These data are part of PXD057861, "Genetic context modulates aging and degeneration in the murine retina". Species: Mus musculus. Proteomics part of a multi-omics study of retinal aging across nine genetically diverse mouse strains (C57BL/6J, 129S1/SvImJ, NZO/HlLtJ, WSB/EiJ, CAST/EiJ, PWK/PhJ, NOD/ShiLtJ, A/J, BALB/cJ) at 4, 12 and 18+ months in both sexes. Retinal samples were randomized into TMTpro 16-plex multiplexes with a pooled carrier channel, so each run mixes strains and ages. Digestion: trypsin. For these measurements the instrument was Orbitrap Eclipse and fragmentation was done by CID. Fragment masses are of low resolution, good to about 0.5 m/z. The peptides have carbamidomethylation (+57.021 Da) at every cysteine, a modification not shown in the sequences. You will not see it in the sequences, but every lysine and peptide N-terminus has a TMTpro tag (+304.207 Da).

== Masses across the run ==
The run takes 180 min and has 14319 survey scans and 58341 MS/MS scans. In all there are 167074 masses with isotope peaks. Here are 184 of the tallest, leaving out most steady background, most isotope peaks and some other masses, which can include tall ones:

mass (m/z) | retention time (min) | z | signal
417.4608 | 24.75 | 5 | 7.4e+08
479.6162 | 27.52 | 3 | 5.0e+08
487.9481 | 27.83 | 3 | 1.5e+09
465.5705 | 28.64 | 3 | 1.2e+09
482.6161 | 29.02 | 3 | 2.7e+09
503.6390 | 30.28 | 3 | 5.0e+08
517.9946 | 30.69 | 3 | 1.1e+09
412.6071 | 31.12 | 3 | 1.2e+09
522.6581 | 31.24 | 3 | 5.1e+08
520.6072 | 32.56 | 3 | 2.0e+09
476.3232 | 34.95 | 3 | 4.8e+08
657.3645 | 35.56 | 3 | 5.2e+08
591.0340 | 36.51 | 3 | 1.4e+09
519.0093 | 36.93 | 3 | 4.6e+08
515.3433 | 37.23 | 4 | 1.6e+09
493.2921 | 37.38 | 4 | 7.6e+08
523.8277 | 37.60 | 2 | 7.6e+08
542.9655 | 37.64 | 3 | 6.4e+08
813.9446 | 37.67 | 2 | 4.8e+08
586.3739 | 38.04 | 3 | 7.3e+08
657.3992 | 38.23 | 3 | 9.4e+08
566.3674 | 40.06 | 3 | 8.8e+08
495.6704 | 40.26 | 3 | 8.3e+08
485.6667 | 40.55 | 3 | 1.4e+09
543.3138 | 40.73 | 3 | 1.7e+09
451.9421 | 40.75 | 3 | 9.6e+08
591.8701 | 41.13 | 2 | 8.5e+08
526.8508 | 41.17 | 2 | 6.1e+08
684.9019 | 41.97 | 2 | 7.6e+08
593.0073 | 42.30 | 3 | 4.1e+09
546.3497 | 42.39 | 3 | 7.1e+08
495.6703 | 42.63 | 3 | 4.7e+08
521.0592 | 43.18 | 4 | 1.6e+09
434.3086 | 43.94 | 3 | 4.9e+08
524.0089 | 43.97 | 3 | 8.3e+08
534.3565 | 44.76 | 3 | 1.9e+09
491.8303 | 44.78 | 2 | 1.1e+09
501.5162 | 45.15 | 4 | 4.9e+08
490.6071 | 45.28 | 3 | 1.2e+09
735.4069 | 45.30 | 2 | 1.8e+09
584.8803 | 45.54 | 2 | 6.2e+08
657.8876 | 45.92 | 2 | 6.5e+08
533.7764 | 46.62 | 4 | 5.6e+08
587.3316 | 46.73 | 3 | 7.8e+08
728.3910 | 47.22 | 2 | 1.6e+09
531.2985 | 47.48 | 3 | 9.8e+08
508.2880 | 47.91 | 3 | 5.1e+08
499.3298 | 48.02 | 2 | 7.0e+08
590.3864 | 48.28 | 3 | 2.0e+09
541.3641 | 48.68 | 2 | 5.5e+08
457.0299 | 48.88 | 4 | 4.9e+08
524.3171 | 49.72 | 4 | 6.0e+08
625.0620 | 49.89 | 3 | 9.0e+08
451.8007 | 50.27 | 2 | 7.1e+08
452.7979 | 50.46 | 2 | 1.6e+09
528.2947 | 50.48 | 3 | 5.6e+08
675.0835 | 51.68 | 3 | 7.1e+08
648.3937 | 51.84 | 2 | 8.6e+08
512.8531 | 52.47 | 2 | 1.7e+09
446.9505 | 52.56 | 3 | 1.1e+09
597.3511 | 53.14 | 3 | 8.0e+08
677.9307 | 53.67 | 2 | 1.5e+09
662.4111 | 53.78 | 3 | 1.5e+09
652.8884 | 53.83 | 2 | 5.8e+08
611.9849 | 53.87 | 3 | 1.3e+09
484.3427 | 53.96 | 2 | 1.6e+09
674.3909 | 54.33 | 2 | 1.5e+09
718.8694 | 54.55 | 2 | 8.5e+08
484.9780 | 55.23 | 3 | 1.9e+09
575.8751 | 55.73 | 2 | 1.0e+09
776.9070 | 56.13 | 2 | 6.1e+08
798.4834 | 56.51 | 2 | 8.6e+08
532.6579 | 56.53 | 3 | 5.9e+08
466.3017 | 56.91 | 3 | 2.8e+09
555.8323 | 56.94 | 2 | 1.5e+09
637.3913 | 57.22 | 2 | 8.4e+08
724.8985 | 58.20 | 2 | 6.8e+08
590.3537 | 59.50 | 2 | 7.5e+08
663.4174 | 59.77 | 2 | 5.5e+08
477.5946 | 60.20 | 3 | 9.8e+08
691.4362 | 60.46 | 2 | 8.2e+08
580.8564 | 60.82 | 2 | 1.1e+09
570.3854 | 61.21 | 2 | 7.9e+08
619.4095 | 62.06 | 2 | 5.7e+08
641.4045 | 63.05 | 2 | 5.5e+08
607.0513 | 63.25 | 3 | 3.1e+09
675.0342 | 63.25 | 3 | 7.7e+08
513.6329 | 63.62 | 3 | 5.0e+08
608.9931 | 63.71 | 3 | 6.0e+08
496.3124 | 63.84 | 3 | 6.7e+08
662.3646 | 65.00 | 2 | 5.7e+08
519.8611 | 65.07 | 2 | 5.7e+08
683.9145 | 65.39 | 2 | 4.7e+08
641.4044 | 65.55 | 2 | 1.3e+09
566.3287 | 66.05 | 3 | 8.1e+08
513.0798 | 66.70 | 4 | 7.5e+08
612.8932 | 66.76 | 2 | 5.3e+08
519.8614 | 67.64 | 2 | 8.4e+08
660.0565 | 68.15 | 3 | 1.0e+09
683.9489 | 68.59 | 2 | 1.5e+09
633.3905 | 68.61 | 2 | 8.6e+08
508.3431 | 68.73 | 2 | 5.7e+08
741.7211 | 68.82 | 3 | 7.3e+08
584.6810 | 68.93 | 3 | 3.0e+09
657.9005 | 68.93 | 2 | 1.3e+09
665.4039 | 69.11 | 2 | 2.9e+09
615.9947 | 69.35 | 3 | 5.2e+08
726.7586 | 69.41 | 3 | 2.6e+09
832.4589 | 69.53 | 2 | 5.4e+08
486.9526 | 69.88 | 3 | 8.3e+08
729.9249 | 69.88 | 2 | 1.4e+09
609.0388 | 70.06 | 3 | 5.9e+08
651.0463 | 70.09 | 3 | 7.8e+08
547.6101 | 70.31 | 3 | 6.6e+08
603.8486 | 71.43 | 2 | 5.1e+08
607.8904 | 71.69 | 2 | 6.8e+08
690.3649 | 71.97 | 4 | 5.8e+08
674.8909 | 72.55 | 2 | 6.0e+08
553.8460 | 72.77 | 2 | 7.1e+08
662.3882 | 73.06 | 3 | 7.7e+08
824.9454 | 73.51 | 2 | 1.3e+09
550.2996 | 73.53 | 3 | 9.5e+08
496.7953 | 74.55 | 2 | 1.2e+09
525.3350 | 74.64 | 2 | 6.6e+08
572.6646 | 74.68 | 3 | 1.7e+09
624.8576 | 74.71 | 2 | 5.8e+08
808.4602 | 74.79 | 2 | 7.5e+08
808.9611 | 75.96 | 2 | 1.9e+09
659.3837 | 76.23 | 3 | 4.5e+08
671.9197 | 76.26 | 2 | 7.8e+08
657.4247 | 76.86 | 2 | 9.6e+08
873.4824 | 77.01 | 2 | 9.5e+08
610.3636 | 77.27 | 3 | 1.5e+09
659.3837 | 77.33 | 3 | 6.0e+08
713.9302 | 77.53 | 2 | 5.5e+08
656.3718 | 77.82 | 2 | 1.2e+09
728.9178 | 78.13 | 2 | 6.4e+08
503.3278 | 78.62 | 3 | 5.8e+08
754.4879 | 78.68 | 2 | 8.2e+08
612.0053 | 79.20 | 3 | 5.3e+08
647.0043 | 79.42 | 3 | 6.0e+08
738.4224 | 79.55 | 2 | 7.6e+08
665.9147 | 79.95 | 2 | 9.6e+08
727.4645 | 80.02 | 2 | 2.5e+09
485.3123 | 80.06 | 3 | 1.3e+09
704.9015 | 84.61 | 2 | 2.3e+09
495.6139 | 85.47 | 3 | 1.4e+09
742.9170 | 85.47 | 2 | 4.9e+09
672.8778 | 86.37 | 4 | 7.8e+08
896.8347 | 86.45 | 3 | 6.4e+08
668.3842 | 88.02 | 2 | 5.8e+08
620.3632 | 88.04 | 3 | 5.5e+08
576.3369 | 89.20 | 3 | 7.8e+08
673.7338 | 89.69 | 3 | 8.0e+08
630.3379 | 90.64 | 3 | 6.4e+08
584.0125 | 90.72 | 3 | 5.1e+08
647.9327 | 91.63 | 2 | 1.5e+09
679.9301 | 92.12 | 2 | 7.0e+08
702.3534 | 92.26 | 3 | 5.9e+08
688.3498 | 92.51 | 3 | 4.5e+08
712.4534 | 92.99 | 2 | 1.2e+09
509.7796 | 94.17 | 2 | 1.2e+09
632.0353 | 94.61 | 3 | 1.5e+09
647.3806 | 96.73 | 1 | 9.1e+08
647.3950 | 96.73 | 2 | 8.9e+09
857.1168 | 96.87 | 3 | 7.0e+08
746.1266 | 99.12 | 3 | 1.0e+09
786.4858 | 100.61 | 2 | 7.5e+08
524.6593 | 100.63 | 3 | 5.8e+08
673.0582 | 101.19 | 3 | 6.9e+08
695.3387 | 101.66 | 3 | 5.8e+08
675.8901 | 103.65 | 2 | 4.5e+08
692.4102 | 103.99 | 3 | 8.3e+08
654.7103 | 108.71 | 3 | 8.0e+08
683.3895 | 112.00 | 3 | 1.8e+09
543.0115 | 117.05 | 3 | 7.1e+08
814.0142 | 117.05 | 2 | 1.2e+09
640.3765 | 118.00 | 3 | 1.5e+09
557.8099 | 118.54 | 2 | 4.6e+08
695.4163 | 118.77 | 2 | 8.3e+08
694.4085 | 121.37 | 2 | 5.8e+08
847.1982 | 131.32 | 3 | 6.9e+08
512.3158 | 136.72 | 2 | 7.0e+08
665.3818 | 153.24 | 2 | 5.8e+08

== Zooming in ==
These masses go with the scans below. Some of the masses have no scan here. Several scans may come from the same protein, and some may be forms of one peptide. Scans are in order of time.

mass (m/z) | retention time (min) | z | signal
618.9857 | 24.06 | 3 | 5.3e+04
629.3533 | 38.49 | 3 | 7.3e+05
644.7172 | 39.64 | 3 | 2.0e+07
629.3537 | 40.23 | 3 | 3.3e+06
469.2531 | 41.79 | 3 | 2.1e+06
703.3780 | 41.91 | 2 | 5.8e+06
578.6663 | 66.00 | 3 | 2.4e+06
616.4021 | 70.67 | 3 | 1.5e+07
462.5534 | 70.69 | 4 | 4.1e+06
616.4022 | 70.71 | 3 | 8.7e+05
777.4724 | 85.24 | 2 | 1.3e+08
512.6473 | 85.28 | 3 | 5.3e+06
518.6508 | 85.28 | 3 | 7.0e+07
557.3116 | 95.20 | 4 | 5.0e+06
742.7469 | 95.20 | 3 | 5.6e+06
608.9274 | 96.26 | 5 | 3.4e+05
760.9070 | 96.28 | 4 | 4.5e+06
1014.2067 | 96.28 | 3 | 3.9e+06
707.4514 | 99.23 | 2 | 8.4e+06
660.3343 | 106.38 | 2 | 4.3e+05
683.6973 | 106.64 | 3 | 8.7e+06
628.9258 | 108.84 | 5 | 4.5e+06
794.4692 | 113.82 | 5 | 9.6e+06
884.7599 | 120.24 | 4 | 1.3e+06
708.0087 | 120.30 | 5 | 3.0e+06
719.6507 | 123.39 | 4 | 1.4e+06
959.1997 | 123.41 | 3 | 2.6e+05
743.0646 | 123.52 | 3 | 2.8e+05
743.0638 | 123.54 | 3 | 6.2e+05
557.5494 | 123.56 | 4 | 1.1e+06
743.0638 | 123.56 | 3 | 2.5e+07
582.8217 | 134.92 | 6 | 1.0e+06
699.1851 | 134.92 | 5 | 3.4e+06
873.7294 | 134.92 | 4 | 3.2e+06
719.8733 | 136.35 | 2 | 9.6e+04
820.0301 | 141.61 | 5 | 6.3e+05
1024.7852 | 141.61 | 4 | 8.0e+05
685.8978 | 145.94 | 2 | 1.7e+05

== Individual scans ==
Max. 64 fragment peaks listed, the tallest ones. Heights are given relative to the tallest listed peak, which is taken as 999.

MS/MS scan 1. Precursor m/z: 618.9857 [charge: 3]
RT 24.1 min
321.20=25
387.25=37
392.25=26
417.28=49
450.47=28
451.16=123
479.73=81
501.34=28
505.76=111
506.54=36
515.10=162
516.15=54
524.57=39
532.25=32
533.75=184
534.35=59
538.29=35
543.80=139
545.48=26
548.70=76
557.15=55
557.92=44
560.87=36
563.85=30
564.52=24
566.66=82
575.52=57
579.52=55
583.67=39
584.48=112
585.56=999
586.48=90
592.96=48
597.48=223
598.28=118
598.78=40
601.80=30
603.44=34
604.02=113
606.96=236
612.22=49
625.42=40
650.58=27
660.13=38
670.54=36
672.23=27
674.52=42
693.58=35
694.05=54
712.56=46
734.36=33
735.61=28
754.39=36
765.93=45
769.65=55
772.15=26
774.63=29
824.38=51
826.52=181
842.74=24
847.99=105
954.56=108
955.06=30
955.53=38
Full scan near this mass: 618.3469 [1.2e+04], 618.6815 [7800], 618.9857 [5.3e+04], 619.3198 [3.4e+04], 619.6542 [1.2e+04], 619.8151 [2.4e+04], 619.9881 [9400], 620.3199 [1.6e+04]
What it could be:
- SHNEEGAGGSSSK [very high]
Source protein: Type II inositol 3,4-bisphosphate 4-phosphatase (Inpp4b, Q6P1Y8)
Fragment ions: {"392.25": "b1", "451.16": "y1 or b5 2+", "479.73": "b6 2+", "501.34": "a2", "515.10": "b7 2+", "538.29": "y2", "543.80": "b8 2+", "606.96": "y10 2+ or b10-H2O 2+", "712.56": "y4", "826.52": "y6", "954.56": "y8"}

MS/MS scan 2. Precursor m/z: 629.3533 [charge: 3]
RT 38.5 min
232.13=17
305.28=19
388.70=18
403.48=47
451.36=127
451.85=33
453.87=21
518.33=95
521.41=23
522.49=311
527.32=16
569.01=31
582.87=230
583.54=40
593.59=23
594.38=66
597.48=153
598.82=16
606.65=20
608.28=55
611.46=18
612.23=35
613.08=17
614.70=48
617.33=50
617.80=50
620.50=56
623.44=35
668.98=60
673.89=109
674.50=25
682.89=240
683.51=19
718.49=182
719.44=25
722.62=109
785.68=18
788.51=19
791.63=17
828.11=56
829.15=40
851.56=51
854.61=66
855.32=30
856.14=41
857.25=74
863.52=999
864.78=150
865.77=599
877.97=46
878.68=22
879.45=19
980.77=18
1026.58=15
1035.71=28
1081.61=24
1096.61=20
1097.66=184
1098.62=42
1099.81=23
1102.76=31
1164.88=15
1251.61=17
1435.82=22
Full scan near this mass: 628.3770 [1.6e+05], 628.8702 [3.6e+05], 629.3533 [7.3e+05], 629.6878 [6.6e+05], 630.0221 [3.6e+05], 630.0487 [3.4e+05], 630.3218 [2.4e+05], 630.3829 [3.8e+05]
What it could be:
- RNTETEESLAK [very high]
Source protein: Guanylate kinase (Guk1, Q64520)
Fragment ions: {"403.48": "b4 2+", "451.36": "y1", "453.87": "b5 2+", "518.33": "b6 2+", "522.49": "y2", "582.87": "b7 2+", "673.89": "b9-H2O 2+", "682.89": "b9 2+", "718.49": "b10 2+", "722.62": "y4", "851.56": "y5", "1035.71": "b6", "1081.61": "y7", "1251.61": "b8", "1435.82": "b10"}

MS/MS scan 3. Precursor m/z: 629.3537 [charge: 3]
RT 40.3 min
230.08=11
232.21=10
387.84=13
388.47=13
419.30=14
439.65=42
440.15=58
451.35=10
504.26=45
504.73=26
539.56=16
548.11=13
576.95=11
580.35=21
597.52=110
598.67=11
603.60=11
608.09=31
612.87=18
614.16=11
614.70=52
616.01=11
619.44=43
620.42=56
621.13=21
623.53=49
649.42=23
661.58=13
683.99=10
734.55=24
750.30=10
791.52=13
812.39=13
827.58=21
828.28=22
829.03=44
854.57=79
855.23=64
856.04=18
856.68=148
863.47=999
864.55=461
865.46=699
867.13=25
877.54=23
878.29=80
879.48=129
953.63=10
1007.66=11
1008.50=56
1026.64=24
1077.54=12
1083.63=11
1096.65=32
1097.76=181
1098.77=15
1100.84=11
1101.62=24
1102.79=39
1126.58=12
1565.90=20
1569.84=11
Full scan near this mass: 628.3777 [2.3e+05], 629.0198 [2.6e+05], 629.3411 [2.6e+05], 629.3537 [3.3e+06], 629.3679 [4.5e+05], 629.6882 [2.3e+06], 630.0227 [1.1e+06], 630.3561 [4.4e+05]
What it could be:
- NTETEESLAKR [high]
Source protein: Guanylate kinase (Guk1, Q64520)
Fragment ions: {"504.26": "y6 2+", "619.44": "y8 2+", "623.53": "precursor-H2O 3+", "649.42": "b3", "734.55": "y10 2+", "856.68": "b10 2+", "879.48": "b5", "1007.66": "y6", "1008.50": "b6"}

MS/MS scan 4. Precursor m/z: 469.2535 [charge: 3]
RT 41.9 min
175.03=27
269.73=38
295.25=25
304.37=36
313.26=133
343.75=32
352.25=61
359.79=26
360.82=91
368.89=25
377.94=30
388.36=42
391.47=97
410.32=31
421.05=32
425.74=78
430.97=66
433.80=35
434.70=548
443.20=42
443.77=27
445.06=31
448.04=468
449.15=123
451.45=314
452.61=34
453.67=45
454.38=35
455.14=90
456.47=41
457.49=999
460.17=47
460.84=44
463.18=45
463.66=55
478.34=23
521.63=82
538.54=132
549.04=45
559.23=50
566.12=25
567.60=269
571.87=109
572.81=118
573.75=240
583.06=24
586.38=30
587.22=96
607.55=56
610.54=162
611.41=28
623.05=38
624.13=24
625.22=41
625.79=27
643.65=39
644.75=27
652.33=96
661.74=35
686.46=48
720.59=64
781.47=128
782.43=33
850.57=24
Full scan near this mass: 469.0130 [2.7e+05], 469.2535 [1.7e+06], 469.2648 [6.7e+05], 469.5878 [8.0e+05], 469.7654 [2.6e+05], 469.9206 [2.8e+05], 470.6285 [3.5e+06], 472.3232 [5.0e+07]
What it could be:
- TDMESSK [high]
Source protein: Guanylate kinase (Guk1, Q64520)
Fragment ions: {"313.26": "y3 2+", "377.94": "y4 2+", "391.47": "b4 2+", "434.70": "b5 2+", "451.45": "y1", "452.61": "y1 M+1", "521.63": "b2 or y2-NH3", "538.54": "y2", "652.33": "b3", "781.47": "b4", "782.43": "b4 M+1"}

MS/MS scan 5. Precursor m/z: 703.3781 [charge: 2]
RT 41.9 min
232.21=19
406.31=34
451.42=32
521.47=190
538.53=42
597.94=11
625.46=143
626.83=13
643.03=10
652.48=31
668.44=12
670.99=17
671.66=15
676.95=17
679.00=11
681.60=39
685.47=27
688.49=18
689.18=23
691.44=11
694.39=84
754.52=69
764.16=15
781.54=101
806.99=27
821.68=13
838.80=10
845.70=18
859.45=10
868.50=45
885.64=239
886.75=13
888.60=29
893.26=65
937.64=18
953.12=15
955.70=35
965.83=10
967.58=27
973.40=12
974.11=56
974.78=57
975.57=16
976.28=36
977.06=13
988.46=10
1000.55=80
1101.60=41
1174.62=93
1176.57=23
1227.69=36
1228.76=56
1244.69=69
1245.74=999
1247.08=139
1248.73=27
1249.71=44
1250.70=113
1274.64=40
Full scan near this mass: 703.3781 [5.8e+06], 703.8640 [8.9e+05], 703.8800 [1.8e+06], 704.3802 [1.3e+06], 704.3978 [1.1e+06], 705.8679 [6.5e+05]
Same neutral mass as scan 4, in a different charge state and at about the same time. Recurring here: scan 4's b3, b4, y1 and y2.
What it could be:
- TDMESSK [very high]
Source protein: Guanylate kinase (Guk1, Q64520)
Fragment ions: {"406.31": "b1", "451.42": "y1", "521.47": "b2", "538.53": "y2", "625.46": "y3", "652.48": "b3", "694.39": "precursor-H2O 2+", "754.52": "y4", "781.54": "b4", "868.50": "b5", "885.64": "y5", "886.75": "y5 M+1", "955.70": "b6", "1000.55": "y6"}

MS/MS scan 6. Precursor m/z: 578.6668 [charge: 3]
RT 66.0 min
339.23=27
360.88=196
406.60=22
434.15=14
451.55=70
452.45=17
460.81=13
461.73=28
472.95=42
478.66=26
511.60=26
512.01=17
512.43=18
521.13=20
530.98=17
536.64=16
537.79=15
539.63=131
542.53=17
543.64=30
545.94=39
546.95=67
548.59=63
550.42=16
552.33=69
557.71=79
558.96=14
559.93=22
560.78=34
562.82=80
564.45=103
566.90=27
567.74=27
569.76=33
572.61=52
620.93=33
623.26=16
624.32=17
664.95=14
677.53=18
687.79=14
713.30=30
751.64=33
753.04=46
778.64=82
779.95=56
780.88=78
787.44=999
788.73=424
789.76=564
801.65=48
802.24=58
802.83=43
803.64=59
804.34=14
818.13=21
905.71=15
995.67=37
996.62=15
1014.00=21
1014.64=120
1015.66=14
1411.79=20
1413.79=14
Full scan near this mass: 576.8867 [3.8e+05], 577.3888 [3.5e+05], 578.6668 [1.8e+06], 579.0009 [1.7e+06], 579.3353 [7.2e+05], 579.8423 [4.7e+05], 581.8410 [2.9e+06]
What it could be:
- TCFVSDLKR [high]
Source protein: Actin-related protein 10 (Actr10, Q9QZB7)
Fragment ions: {"360.88": "y3 2+", "461.73": "y5 2+", "511.60": "y6 2+", "564.45": "b7 2+", "713.30": "b3", "1014.64": "b6", "1015.66": "b6 M+1"}

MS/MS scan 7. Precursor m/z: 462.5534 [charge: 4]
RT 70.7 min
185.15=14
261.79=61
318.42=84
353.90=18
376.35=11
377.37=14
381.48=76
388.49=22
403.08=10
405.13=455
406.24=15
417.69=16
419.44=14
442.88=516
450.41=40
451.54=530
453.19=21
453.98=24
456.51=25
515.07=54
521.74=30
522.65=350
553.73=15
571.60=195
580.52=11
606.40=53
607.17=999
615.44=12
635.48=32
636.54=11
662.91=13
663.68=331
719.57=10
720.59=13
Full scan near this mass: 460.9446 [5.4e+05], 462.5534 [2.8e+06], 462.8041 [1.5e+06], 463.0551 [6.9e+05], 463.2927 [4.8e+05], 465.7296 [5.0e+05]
What it could be:
- KAYGLALAK [very high]
Source protein: Transketolase (Tkt, P40142)
Fragment ions: {"261.79": "y2 2+", "318.42": "y3 2+", "405.13": "b2 2+", "451.54": "y1", "515.07": "b4 2+", "522.65": "y2", "571.60": "b5 2+", "607.17": "b6 2+", "635.48": "y3", "636.54": "y3 M+1", "663.68": "b7 2+"}

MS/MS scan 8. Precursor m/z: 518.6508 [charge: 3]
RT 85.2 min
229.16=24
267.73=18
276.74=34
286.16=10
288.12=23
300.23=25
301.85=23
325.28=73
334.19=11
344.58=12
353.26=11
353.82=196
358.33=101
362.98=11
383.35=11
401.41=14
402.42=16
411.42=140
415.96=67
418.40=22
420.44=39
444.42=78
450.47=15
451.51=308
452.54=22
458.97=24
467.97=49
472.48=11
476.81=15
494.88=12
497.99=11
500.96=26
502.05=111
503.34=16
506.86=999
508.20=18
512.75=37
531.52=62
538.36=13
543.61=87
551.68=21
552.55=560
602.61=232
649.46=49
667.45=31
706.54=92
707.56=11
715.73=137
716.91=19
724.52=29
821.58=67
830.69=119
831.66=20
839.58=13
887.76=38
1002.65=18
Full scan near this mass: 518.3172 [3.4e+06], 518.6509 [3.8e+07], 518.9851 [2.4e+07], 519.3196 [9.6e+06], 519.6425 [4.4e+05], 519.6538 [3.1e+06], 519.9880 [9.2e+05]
What it could be:
- IIALDGDTK [very high]
Source protein: Transketolase (Tkt, P40142)
Fragment ions: {"353.82": "y4-H2O 2+", "358.33": "b4 2+", "411.42": "y5-H2O 2+", "415.96": "b5 2+", "418.40": "b1", "420.44": "y5 2+", "444.42": "b6 2+", "451.51": "y1", "452.54": "y1 M+1", "467.97": "y6-H2O 2+", "502.05": "b7 2+", "531.52": "b2", "543.61": "b8-H2O 2+", "552.55": "y2", "602.61": "b3", "649.46": "y3-H2O", "667.45": "y3", "706.54": "y4-H2O", "707.56": "y4-H2O M+1", "715.73": "b4", "716.91": "b4 M+1", "724.52": "y4", "821.58": "y5-H2O", "830.69": "b5", "831.66": "b5 M+1", "839.58": "y5", "887.76": "b6"}

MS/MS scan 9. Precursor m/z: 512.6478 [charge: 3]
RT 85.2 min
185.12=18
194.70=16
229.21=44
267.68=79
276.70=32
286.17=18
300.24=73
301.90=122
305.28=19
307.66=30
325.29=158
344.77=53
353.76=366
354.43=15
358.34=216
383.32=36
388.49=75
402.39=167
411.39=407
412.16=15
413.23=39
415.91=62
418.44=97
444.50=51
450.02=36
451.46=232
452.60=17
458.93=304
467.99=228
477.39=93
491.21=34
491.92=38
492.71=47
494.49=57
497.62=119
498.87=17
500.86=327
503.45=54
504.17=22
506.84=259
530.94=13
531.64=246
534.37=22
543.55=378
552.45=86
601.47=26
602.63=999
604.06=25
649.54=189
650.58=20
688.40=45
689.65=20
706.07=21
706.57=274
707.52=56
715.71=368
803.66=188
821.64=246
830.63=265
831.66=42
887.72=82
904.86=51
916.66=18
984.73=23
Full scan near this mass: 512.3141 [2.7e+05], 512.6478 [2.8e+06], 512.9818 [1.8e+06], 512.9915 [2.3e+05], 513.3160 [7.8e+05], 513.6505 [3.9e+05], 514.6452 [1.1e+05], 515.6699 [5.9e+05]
What it could be: unidentified

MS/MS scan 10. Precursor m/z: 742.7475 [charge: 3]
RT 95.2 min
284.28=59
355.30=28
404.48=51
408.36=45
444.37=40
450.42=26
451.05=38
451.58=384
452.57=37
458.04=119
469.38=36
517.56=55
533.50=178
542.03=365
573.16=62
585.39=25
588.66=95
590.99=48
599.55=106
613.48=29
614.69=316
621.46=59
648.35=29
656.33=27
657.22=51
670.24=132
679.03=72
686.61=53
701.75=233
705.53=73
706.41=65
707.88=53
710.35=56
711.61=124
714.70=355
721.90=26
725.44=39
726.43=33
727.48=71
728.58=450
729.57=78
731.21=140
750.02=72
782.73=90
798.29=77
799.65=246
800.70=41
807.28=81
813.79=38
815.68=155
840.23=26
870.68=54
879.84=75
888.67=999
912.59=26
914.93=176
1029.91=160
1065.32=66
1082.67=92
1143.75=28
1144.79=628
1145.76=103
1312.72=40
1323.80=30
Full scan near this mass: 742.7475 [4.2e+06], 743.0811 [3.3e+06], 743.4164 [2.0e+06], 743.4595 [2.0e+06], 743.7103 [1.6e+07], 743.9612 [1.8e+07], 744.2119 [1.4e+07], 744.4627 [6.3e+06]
What it could be:
- VIAINVDDPDAANYK [very high]
Source protein: Inorganic pyrophosphatase (Ppa1, Q9D819)
Fragment ions: {"404.48": "b1", "451.58": "y1", "452.57": "y1 M+1", "458.04": "b6 2+", "517.56": "b2", "542.03": "y7 2+", "573.16": "b8 2+", "588.66": "b3", "599.55": "y8 2+", "614.69": "y2", "657.22": "y9 2+", "670.24": "b10-H2O 2+", "701.75": "b4", "711.61": "y3-NH3", "714.70": "b11 2+", "728.58": "y3", "729.57": "y3 M+1", "782.73": "y4-NH3", "799.65": "y4", "800.70": "y4 M+1", "807.28": "b13 2+", "815.68": "b5", "870.68": "y5", "888.67": "b14 2+", "914.93": "b6", "1029.91": "b7", "1082.67": "y7", "1144.79": "b8", "1145.76": "b8 M+1", "1312.72": "y9"}

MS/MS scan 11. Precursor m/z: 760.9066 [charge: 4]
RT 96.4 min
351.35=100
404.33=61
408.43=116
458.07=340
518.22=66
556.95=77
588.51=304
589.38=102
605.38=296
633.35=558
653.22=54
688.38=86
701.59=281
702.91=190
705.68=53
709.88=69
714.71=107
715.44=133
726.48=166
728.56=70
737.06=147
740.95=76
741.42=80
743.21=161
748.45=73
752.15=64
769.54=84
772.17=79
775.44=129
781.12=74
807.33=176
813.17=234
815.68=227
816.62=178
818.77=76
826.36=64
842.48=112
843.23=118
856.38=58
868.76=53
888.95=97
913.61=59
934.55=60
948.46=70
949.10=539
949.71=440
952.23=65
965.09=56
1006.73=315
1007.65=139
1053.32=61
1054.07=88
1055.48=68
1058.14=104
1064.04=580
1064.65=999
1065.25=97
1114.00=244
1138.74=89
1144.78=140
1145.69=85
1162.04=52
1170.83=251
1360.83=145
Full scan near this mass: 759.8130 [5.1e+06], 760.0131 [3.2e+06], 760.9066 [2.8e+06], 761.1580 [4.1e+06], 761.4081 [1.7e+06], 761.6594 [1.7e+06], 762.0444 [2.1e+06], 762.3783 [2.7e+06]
Compared with scan 10, the neutral mass is about 814.38 Da heavier. The peaks in common include scan 10's b1, b3, b4, b5, b6 2+, b8, b11 2+ and b14 2+. Shifted by that mass, divided by the ion's charge: scan 10's y7 2+ to 949.10 (y14 2+ here), y8 2+ to 1006.73 (y15 2+ here), y9 2+ to 1064.04 (y16 2+ here).
What it could be:
- VIAINVDDPDAANYKDISDVER [very high]
Source protein: Inorganic pyrophosphatase (Ppa1, Q9D819)
Fragment ions: {"404.33": "b1", "408.43": "b5 2+ or y7-H2O 2+", "458.07": "b6 2+", "518.22": "y4", "588.51": "b3", "589.38": "b3 M+1", "605.38": "y5", "633.35": "y14 3+ or y8 2+", "701.59": "b4", "705.68": "b11-H2O 2+", "709.88": "y16 3+", "714.71": "b11 2+", "740.95": "b12-H2O 2+", "772.17": "y10 2+", "807.33": "b13 2+ or y11 2+", "815.68": "b5", "842.48": "y20 3+", "843.23": "y12 2+", "888.95": "b14 2+", "949.10": "y14 2+", "1006.73": "y15 2+", "1064.04": "y16 2+", "1114.00": "y17 2+", "1144.78": "b8", "1145.69": "b8 M+1", "1170.83": "y18 2+"}

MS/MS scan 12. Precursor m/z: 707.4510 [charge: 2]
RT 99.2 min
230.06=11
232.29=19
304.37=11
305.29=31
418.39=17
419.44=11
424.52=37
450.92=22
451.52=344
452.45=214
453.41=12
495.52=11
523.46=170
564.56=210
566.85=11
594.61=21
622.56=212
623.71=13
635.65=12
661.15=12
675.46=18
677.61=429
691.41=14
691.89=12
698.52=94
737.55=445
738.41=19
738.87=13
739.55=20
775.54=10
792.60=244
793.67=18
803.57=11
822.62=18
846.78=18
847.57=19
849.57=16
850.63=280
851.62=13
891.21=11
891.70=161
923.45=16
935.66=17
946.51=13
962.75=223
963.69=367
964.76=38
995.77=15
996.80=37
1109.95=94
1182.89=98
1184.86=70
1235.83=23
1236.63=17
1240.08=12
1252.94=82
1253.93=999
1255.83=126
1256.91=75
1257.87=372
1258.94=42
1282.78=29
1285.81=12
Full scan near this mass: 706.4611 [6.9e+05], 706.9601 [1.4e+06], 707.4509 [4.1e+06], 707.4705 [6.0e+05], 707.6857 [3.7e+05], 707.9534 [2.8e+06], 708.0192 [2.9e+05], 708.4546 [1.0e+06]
What it could be:
- FAVDIIK [very high]
Source protein: Inorganic pyrophosphatase (Ppa1, Q9D819)
Fragment ions: {"424.52": "a1", "451.52": "y1", "452.45": "b1", "453.41": "b1 M+1", "523.46": "b2", "564.56": "y2", "594.61": "a3", "622.56": "b3", "623.71": "b3 M+1", "677.61": "y3", "698.52": "precursor-H2O 2+", "737.55": "b4", "738.41": "b4 M+1", "792.60": "y4", "793.67": "y4 M+1", "850.63": "b5", "851.62": "b5 M+1", "891.70": "y5", "962.75": "y6", "963.69": "b6", "964.76": "b6 M+1"}

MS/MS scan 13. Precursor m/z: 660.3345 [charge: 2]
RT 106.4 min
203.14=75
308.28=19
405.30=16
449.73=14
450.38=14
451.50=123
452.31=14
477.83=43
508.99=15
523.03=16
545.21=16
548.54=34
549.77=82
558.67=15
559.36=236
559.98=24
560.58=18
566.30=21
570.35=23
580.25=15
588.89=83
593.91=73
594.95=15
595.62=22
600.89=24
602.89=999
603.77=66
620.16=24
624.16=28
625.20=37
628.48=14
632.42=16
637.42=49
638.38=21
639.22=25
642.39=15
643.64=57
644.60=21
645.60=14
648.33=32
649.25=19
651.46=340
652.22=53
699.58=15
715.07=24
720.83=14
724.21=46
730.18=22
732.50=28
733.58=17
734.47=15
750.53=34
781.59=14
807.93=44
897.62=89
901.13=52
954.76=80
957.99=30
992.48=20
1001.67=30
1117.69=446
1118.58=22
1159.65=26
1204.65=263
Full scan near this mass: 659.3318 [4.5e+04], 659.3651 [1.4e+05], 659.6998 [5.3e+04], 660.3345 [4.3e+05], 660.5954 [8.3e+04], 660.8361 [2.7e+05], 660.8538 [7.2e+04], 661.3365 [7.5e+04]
What it could be:
- MLSGGFGYSP [very high]
Source protein: Myeloid leukemia factor 2 (Mlf2, Q99KX1)
Fragment ions: {"203.14": "y2", "549.77": "b2", "570.35": "y5", "651.46": "precursor-H2O 2+", "732.50": "b5-H2O", "750.53": "b5", "897.62": "b6", "954.76": "b7", "1117.69": "b8", "1118.58": "b8 M+1", "1204.65": "b9"}

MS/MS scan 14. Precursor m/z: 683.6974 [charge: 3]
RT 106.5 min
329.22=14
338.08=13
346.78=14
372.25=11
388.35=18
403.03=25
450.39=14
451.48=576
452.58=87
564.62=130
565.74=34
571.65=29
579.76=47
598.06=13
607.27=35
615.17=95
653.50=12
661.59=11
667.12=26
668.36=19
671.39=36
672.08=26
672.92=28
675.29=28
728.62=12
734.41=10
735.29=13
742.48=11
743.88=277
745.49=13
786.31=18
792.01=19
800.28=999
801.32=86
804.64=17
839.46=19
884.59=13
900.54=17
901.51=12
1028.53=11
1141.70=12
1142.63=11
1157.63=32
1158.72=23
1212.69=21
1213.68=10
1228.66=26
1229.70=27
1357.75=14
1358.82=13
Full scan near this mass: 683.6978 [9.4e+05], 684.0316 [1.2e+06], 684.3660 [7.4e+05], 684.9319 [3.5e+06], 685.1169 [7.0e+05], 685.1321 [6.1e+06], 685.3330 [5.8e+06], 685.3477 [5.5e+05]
What it could be: not identified

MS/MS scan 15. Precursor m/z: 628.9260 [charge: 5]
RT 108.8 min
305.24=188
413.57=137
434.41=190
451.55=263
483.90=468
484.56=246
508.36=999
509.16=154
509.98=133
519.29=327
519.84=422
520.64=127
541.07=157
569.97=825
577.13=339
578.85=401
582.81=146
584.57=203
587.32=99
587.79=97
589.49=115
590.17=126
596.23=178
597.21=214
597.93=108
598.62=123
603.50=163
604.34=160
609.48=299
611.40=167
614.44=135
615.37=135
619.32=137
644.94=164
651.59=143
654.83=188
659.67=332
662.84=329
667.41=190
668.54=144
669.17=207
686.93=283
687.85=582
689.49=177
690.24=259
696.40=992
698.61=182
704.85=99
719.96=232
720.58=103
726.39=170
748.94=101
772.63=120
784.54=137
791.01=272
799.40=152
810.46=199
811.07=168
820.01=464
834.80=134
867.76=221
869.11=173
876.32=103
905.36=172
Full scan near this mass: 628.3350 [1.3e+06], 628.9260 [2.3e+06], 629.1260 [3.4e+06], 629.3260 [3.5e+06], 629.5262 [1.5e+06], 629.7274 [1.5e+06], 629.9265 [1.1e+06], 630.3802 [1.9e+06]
What it could be:
- QAFTDVATGSLGQGLGAACGMAYTGK [high]
Source protein: Transketolase (Tkt, P40142)
Fragment ions: {"451.55": "y1", "508.36": "y2", "509.16": "y2 M+1", "609.48": "y3", "651.59": "b3", "772.63": "y4", "791.01": "b13 2+", "876.32": "b15 2+"}

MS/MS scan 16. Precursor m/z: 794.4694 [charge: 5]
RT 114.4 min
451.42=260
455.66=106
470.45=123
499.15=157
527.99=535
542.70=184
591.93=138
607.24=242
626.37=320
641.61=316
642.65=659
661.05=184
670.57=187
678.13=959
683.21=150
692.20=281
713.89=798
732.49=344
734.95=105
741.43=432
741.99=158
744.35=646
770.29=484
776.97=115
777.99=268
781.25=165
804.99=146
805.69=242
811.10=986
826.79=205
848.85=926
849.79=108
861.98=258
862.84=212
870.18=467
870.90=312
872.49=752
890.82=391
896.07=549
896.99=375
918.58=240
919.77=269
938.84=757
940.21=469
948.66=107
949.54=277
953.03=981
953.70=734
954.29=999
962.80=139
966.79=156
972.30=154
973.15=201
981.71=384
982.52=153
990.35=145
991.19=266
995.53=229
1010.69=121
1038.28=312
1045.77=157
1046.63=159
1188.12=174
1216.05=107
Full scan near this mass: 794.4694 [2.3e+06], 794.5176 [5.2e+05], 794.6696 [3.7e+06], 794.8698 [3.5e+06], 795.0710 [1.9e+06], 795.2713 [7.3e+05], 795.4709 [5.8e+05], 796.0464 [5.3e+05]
What it could be:
- SKDDQVTVIGAGVTLHEALAAAESLKK [very high]
Source protein: Transketolase (Tkt, P40142)
Fragment ions: {"451.42": "y1", "470.45": "b3 2+", "499.15": "y3 2+", "527.99": "b4 2+", "591.93": "b5 2+", "641.61": "b6 2+", "642.65": "y6 2+", "678.13": "y7 2+", "741.43": "b8 2+", "744.35": "b16 3+", "805.69": "y10 2+", "811.10": "b18 3+", "826.79": "b10 2+", "848.85": "b19 3+", "861.98": "b11 2+", "870.18": "y11 2+", "872.49": "b20 3+", "896.07": "b21 3+", "919.77": "b22 3+", "940.21": "b13 2+", "962.80": "b23 3+", "995.53": "y13 2+", "1010.69": "y24 3+", "1045.77": "y14 2+", "1188.12": "y18 2+", "1216.05": "b18 2+"}

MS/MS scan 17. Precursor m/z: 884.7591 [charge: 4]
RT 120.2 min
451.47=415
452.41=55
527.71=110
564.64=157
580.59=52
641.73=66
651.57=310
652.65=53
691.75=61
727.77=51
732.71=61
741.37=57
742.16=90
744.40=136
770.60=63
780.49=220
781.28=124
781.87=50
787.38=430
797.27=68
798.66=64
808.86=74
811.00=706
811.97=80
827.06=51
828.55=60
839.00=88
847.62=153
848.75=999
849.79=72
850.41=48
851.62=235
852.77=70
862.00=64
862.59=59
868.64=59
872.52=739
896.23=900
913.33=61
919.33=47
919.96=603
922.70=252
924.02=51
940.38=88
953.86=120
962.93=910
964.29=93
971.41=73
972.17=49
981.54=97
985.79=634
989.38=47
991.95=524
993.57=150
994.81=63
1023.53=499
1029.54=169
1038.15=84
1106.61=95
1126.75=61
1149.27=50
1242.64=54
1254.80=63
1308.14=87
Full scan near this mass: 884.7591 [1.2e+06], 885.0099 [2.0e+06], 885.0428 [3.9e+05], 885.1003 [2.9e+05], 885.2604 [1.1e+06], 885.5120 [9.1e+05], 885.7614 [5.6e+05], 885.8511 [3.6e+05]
Relative to scan 16, the neutral mass is about 432.30 Da lighter. Recurring here: that scan's b13 2+, b16 3+, b18 3+, b19 3+, b20 3+, b21 3+, b22 3+ and y1.
What it could be:
- SKDDQVTVIGAGVTLHEALAAAESLK [very high]
Source protein: Transketolase (Tkt, P40142)
Fragment ions: {"451.47": "y1", "452.41": "y1 M+1", "527.71": "b4 2+", "564.64": "y2", "651.57": "y3", "652.65": "y3 M+1", "744.40": "b16 3+", "780.49": "y4", "787.38": "b17 3+", "811.00": "b18 3+", "848.75": "b19 3+", "851.62": "y5", "852.77": "y5 M+1", "872.52": "b20 3+", "896.23": "b21 3+", "919.96": "b22 3+", "922.70": "y6", "940.38": "b13 2+", "962.93": "b23 3+ or y17-H2O 2+", "991.95": "b24 3+", "993.57": "y7", "1029.54": "b25 3+", "1038.15": "b15-H2O 2+", "1106.61": "y8 or b16-H2O 2+", "1308.14": "b20 2+"}

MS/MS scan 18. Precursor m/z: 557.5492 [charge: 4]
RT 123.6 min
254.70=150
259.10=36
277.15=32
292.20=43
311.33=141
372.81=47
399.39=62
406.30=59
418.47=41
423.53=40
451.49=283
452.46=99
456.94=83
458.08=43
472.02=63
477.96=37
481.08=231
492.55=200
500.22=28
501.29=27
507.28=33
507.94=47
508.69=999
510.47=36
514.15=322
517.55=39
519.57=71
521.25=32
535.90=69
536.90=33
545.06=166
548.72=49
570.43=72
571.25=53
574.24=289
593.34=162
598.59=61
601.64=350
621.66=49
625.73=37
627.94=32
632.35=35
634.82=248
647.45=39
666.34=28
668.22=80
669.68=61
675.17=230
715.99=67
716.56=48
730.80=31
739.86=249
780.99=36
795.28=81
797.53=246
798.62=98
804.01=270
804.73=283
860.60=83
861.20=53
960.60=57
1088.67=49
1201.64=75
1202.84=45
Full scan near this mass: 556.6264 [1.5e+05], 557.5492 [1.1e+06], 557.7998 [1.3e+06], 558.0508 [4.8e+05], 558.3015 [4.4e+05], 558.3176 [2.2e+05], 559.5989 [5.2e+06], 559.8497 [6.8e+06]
What it could be:
- FTDEYQLFEELGK [very high]
Source protein: Calcium/calmodulin-dependent protein kinase type II subunit delta (Camk2d, Q6PHZ2)
Fragment ions: {"254.70": "y2 2+", "311.33": "y3 2+", "451.49": "y1", "481.08": "b5 2+", "508.69": "y2", "514.15": "y6 2+", "545.06": "b6 2+", "570.43": "y7 2+", "601.64": "b7 2+", "621.66": "y3", "634.82": "y8 2+", "675.17": "b8 2+", "715.99": "y9 2+", "739.86": "b9 2+", "795.28": "b10-H2O 2+", "797.53": "b4", "798.62": "b4 M+1", "804.01": "b10 2+", "860.60": "b11 2+", "960.60": "b5", "1088.67": "b6", "1201.64": "b7"}

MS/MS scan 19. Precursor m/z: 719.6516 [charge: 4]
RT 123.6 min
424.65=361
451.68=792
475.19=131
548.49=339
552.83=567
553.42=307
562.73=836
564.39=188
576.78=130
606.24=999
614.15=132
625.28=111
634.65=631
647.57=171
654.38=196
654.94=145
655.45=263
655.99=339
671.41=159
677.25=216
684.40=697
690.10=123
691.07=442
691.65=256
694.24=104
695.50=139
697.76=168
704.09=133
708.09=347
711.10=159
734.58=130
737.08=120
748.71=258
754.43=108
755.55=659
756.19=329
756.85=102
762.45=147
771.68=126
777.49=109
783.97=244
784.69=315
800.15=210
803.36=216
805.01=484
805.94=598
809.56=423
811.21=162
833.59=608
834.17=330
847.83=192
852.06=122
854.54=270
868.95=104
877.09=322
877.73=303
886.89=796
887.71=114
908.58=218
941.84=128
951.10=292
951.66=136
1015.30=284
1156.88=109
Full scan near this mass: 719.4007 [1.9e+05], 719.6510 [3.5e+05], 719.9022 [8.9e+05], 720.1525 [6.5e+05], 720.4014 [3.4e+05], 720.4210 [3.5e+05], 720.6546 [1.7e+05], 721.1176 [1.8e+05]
What it could be:
- AVTTGLQEYVEAVSFQHFIK [very high]
Source protein: Translin-associated protein X (Tsnax, Q9QZE7)
Fragment ions: {"475.19": "b2", "548.49": "a3", "564.39": "y2", "634.65": "y13 3+ or b9 2+", "655.45": "y8 2+", "677.25": "b4 or y14 3+", "691.07": "y9 2+", "734.58": "b5", "748.71": "b11 2+", "755.55": "y10 2+", "783.97": "b12 2+", "805.01": "y11 2+", "833.59": "b13 2+", "877.09": "b14 2+", "886.89": "y12 2+", "1015.30": "y14 2+", "1156.88": "b18 2+"}

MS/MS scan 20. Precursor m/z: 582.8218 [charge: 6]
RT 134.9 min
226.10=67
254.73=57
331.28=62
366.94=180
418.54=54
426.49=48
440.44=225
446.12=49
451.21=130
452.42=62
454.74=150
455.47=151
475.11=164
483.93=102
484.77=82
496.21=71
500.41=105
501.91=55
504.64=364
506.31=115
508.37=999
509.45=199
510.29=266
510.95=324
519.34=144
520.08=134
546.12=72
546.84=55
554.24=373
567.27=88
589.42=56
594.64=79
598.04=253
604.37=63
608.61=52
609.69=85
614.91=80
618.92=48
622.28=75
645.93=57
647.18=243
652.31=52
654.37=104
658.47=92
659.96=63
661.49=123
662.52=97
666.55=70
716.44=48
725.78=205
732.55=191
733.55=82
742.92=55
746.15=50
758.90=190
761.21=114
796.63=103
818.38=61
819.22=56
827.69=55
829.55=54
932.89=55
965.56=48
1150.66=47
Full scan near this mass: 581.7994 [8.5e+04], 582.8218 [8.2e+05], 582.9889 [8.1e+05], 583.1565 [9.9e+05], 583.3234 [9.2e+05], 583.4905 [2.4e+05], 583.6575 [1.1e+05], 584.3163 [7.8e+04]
What it could be:
- LQDAFSAIGQNADLDLPQIAVVGGQSAGK [very high]
Source protein: Dynamin-1 (Dnm1, P39053)
Fragment ions: {"254.73": "y2 2+", "366.94": "b4 2+", "418.54": "b1", "426.49": "y6 2+", "451.21": "y1", "454.74": "y7 2+", "483.93": "b6 2+", "504.64": "y8 2+", "508.37": "y2", "509.45": "y2 M+1", "554.24": "y9 2+", "589.42": "y10 2+", "645.93": "y11 2+", "661.49": "b3", "666.55": "y4", "732.55": "b4", "733.55": "b4 M+1", "761.21": "b12 2+", "1150.66": "b8"}

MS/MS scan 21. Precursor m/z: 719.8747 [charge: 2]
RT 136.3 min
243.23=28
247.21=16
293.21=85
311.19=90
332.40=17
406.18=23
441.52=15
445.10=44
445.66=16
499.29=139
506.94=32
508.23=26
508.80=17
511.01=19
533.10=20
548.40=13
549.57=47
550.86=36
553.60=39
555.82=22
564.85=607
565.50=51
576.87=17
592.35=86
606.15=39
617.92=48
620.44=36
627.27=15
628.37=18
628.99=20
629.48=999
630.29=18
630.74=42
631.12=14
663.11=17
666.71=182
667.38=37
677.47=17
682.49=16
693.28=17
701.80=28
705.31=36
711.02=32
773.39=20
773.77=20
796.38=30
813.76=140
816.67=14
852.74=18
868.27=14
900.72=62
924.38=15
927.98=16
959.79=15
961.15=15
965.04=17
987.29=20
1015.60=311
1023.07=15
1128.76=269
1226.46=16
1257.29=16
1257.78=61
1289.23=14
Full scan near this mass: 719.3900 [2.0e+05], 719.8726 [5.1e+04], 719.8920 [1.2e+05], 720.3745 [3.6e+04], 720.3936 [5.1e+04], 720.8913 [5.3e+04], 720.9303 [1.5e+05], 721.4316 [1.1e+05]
What it could be:
- TFIFSDLEY [very high]
Source protein: Tryptophan--tRNA ligase, cytoplasmic (Wars1, P32921)
Fragment ions: {"293.21": "y2-H2O", "311.19": "y2", "553.60": "b2", "666.71": "b3", "711.02": "precursor-H2O 2+", "773.39": "y6", "813.76": "b4", "900.72": "b5", "1015.60": "b6", "1128.76": "b7", "1257.78": "b8"}

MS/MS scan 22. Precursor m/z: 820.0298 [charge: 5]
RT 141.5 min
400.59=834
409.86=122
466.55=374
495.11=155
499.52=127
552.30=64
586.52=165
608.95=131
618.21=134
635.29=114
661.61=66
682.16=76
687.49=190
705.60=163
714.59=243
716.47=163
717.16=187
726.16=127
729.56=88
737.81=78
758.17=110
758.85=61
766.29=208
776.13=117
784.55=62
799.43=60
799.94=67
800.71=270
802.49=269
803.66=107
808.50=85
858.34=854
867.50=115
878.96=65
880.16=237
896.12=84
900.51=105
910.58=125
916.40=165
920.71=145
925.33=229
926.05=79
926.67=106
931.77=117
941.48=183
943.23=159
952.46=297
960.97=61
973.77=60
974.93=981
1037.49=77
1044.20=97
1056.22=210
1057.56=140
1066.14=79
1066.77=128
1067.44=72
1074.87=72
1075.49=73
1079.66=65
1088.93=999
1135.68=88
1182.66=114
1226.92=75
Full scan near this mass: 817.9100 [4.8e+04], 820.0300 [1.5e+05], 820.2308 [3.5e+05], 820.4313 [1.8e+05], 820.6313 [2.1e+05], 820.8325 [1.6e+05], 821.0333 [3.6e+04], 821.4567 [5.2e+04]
What it could be:
- EALSIIGDINTTTVSTPMPPPVDDSWLQVQSVPAGR [high]
Source protein: Dynamin-1 (Dnm1, P39053)
Fragment ions: {"400.59": "y4", "466.55": "b6 2+", "499.52": "y5", "586.52": "y6", "687.49": "b4-H2O", "705.60": "b4", "714.59": "y7", "800.71": "b5-H2O", "926.05": "y17 2+", "931.77": "b6", "941.48": "y9", "974.93": "y18 2+", "1066.14": "b18-H2O 2+", "1075.49": "b18 2+", "1079.66": "y20-H2O 2+", "1088.93": "y20 2+", "1182.66": "y22 2+"}

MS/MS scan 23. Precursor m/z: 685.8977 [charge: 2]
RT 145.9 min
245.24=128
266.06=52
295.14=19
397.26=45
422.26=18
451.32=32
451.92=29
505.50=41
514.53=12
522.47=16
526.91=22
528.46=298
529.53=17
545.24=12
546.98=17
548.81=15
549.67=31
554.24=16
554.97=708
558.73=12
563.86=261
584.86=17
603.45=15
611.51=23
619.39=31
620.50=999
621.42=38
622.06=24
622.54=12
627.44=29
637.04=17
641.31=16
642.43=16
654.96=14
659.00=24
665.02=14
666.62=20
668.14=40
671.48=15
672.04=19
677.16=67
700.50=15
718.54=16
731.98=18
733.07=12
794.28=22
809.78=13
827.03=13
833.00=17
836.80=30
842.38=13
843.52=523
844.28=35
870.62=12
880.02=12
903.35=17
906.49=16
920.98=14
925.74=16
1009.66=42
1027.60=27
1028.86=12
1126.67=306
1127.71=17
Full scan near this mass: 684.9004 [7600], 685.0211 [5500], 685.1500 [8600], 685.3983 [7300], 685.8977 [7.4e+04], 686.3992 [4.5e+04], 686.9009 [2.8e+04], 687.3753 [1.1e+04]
What it could be:
- YFEVPSVLL [very high]
Source protein: Actin-related protein 10 (Actr10, Q9QZB7)
Fragment ions: {"245.24": "y2", "528.46": "y5", "529.53": "y5 M+1", "627.44": "y6", "677.16": "precursor-H2O 2+", "843.52": "b4", "1009.66": "b6-H2O", "1027.60": "b6", "1126.67": "b7", "1127.71": "b7 M+1"}

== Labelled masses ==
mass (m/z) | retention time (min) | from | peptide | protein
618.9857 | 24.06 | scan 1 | SHNEEGAGGSSSK | Inpp4b
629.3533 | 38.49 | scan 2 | RNTETEESLAK | Guk1
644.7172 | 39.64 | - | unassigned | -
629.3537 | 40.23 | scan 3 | NTETEESLAKR | Guk1
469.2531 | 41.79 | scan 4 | TDMESSK | Guk1
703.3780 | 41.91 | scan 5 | TDMESSK | Guk1
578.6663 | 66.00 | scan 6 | TCFVSDLKR | Actr10
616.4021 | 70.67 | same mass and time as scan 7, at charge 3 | KAYGLALAK | Tkt
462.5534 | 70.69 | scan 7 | KAYGLALAK | Tkt
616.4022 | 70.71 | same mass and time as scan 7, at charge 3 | KAYGLALAK | Tkt
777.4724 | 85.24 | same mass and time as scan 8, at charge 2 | IIALDGDTK | Tkt
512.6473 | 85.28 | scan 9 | unassigned | -
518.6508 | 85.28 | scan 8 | IIALDGDTK | Tkt
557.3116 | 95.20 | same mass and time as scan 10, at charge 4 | VIAINVDDPDAANYK | Ppa1
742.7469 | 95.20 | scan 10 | VIAINVDDPDAANYK | Ppa1
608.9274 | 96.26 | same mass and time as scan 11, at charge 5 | VIAINVDDPDAANYKDISDVER | Ppa1
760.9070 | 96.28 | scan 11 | VIAINVDDPDAANYKDISDVER | Ppa1
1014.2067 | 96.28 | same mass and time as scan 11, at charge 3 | VIAINVDDPDAANYKDISDVER | Ppa1
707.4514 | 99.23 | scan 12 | FAVDIIK | Ppa1
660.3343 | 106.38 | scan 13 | MLSGGFGYSP | Mlf2
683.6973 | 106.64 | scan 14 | unassigned | -
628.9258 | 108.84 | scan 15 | QAFTDVATGSLGQGLGAACGMAYTGK | Tkt
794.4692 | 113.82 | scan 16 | SKDDQVTVIGAGVTLHEALAAAESLKK | Tkt
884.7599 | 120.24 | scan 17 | SKDDQVTVIGAGVTLHEALAAAESLK | Tkt
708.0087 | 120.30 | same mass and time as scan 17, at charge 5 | SKDDQVTVIGAGVTLHEALAAAESLK | Tkt
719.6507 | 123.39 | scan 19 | AVTTGLQEYVEAVSFQHFIK | Tsnax
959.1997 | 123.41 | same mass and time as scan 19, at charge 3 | AVTTGLQEYVEAVSFQHFIK | Tsnax
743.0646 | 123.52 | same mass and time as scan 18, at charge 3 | FTDEYQLFEELGK | Camk2d
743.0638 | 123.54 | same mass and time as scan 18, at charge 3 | FTDEYQLFEELGK | Camk2d
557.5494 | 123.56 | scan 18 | FTDEYQLFEELGK | Camk2d
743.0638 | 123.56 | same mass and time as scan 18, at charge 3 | FTDEYQLFEELGK | Camk2d
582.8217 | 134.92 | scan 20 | LQDAFSAIGQNADLDLPQIAVVGGQSAGK | Dnm1
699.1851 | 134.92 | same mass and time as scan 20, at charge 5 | LQDAFSAIGQNADLDLPQIAVVGGQSAGK | Dnm1
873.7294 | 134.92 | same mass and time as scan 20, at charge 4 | LQDAFSAIGQNADLDLPQIAVVGGQSAGK | Dnm1
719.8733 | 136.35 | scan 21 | TFIFSDLEY | Wars1
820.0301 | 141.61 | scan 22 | EALSIIGDINTTTVSTPMPPPVDDSWLQVQSVPAGR | Dnm1
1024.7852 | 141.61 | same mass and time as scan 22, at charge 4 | EALSIIGDINTTTVSTPMPPPVDDSWLQVQSVPAGR | Dnm1
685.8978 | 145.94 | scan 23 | YFEVPSVLL | Actr10

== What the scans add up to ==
- Scans 2, 3, 4 and 5: 3 peptides of Guanylate kinase (Guk1, Q64520). These scans cover residues 137-148 and 154-160 of its 198 residues.
- Scans 6 and 23: 2 peptides of Actin-related protein 10 (Actr10, Q9QZB7). These scans cover residues 112-120 and 214-222 of its 417 residues.
- Scans 7, 8, 15, 16 and 17: 5 peptides of Transketolase (Tkt, P40142). These scans cover residues 115-140, 319-327, 335-343 and 498-524 of its 623 residues.
- Scans 10, 11 and 12: 3 peptides of Inorganic pyrophosphatase (Ppa1, Q9D819). These scans cover residues 156-177 and 215-221 of its 289 residues.
- Scans 20 and 22: 2 peptides of Dynamin-1 (Dnm1, P39053). These scans cover residues 16-44 and 737-772 of its 867 residues.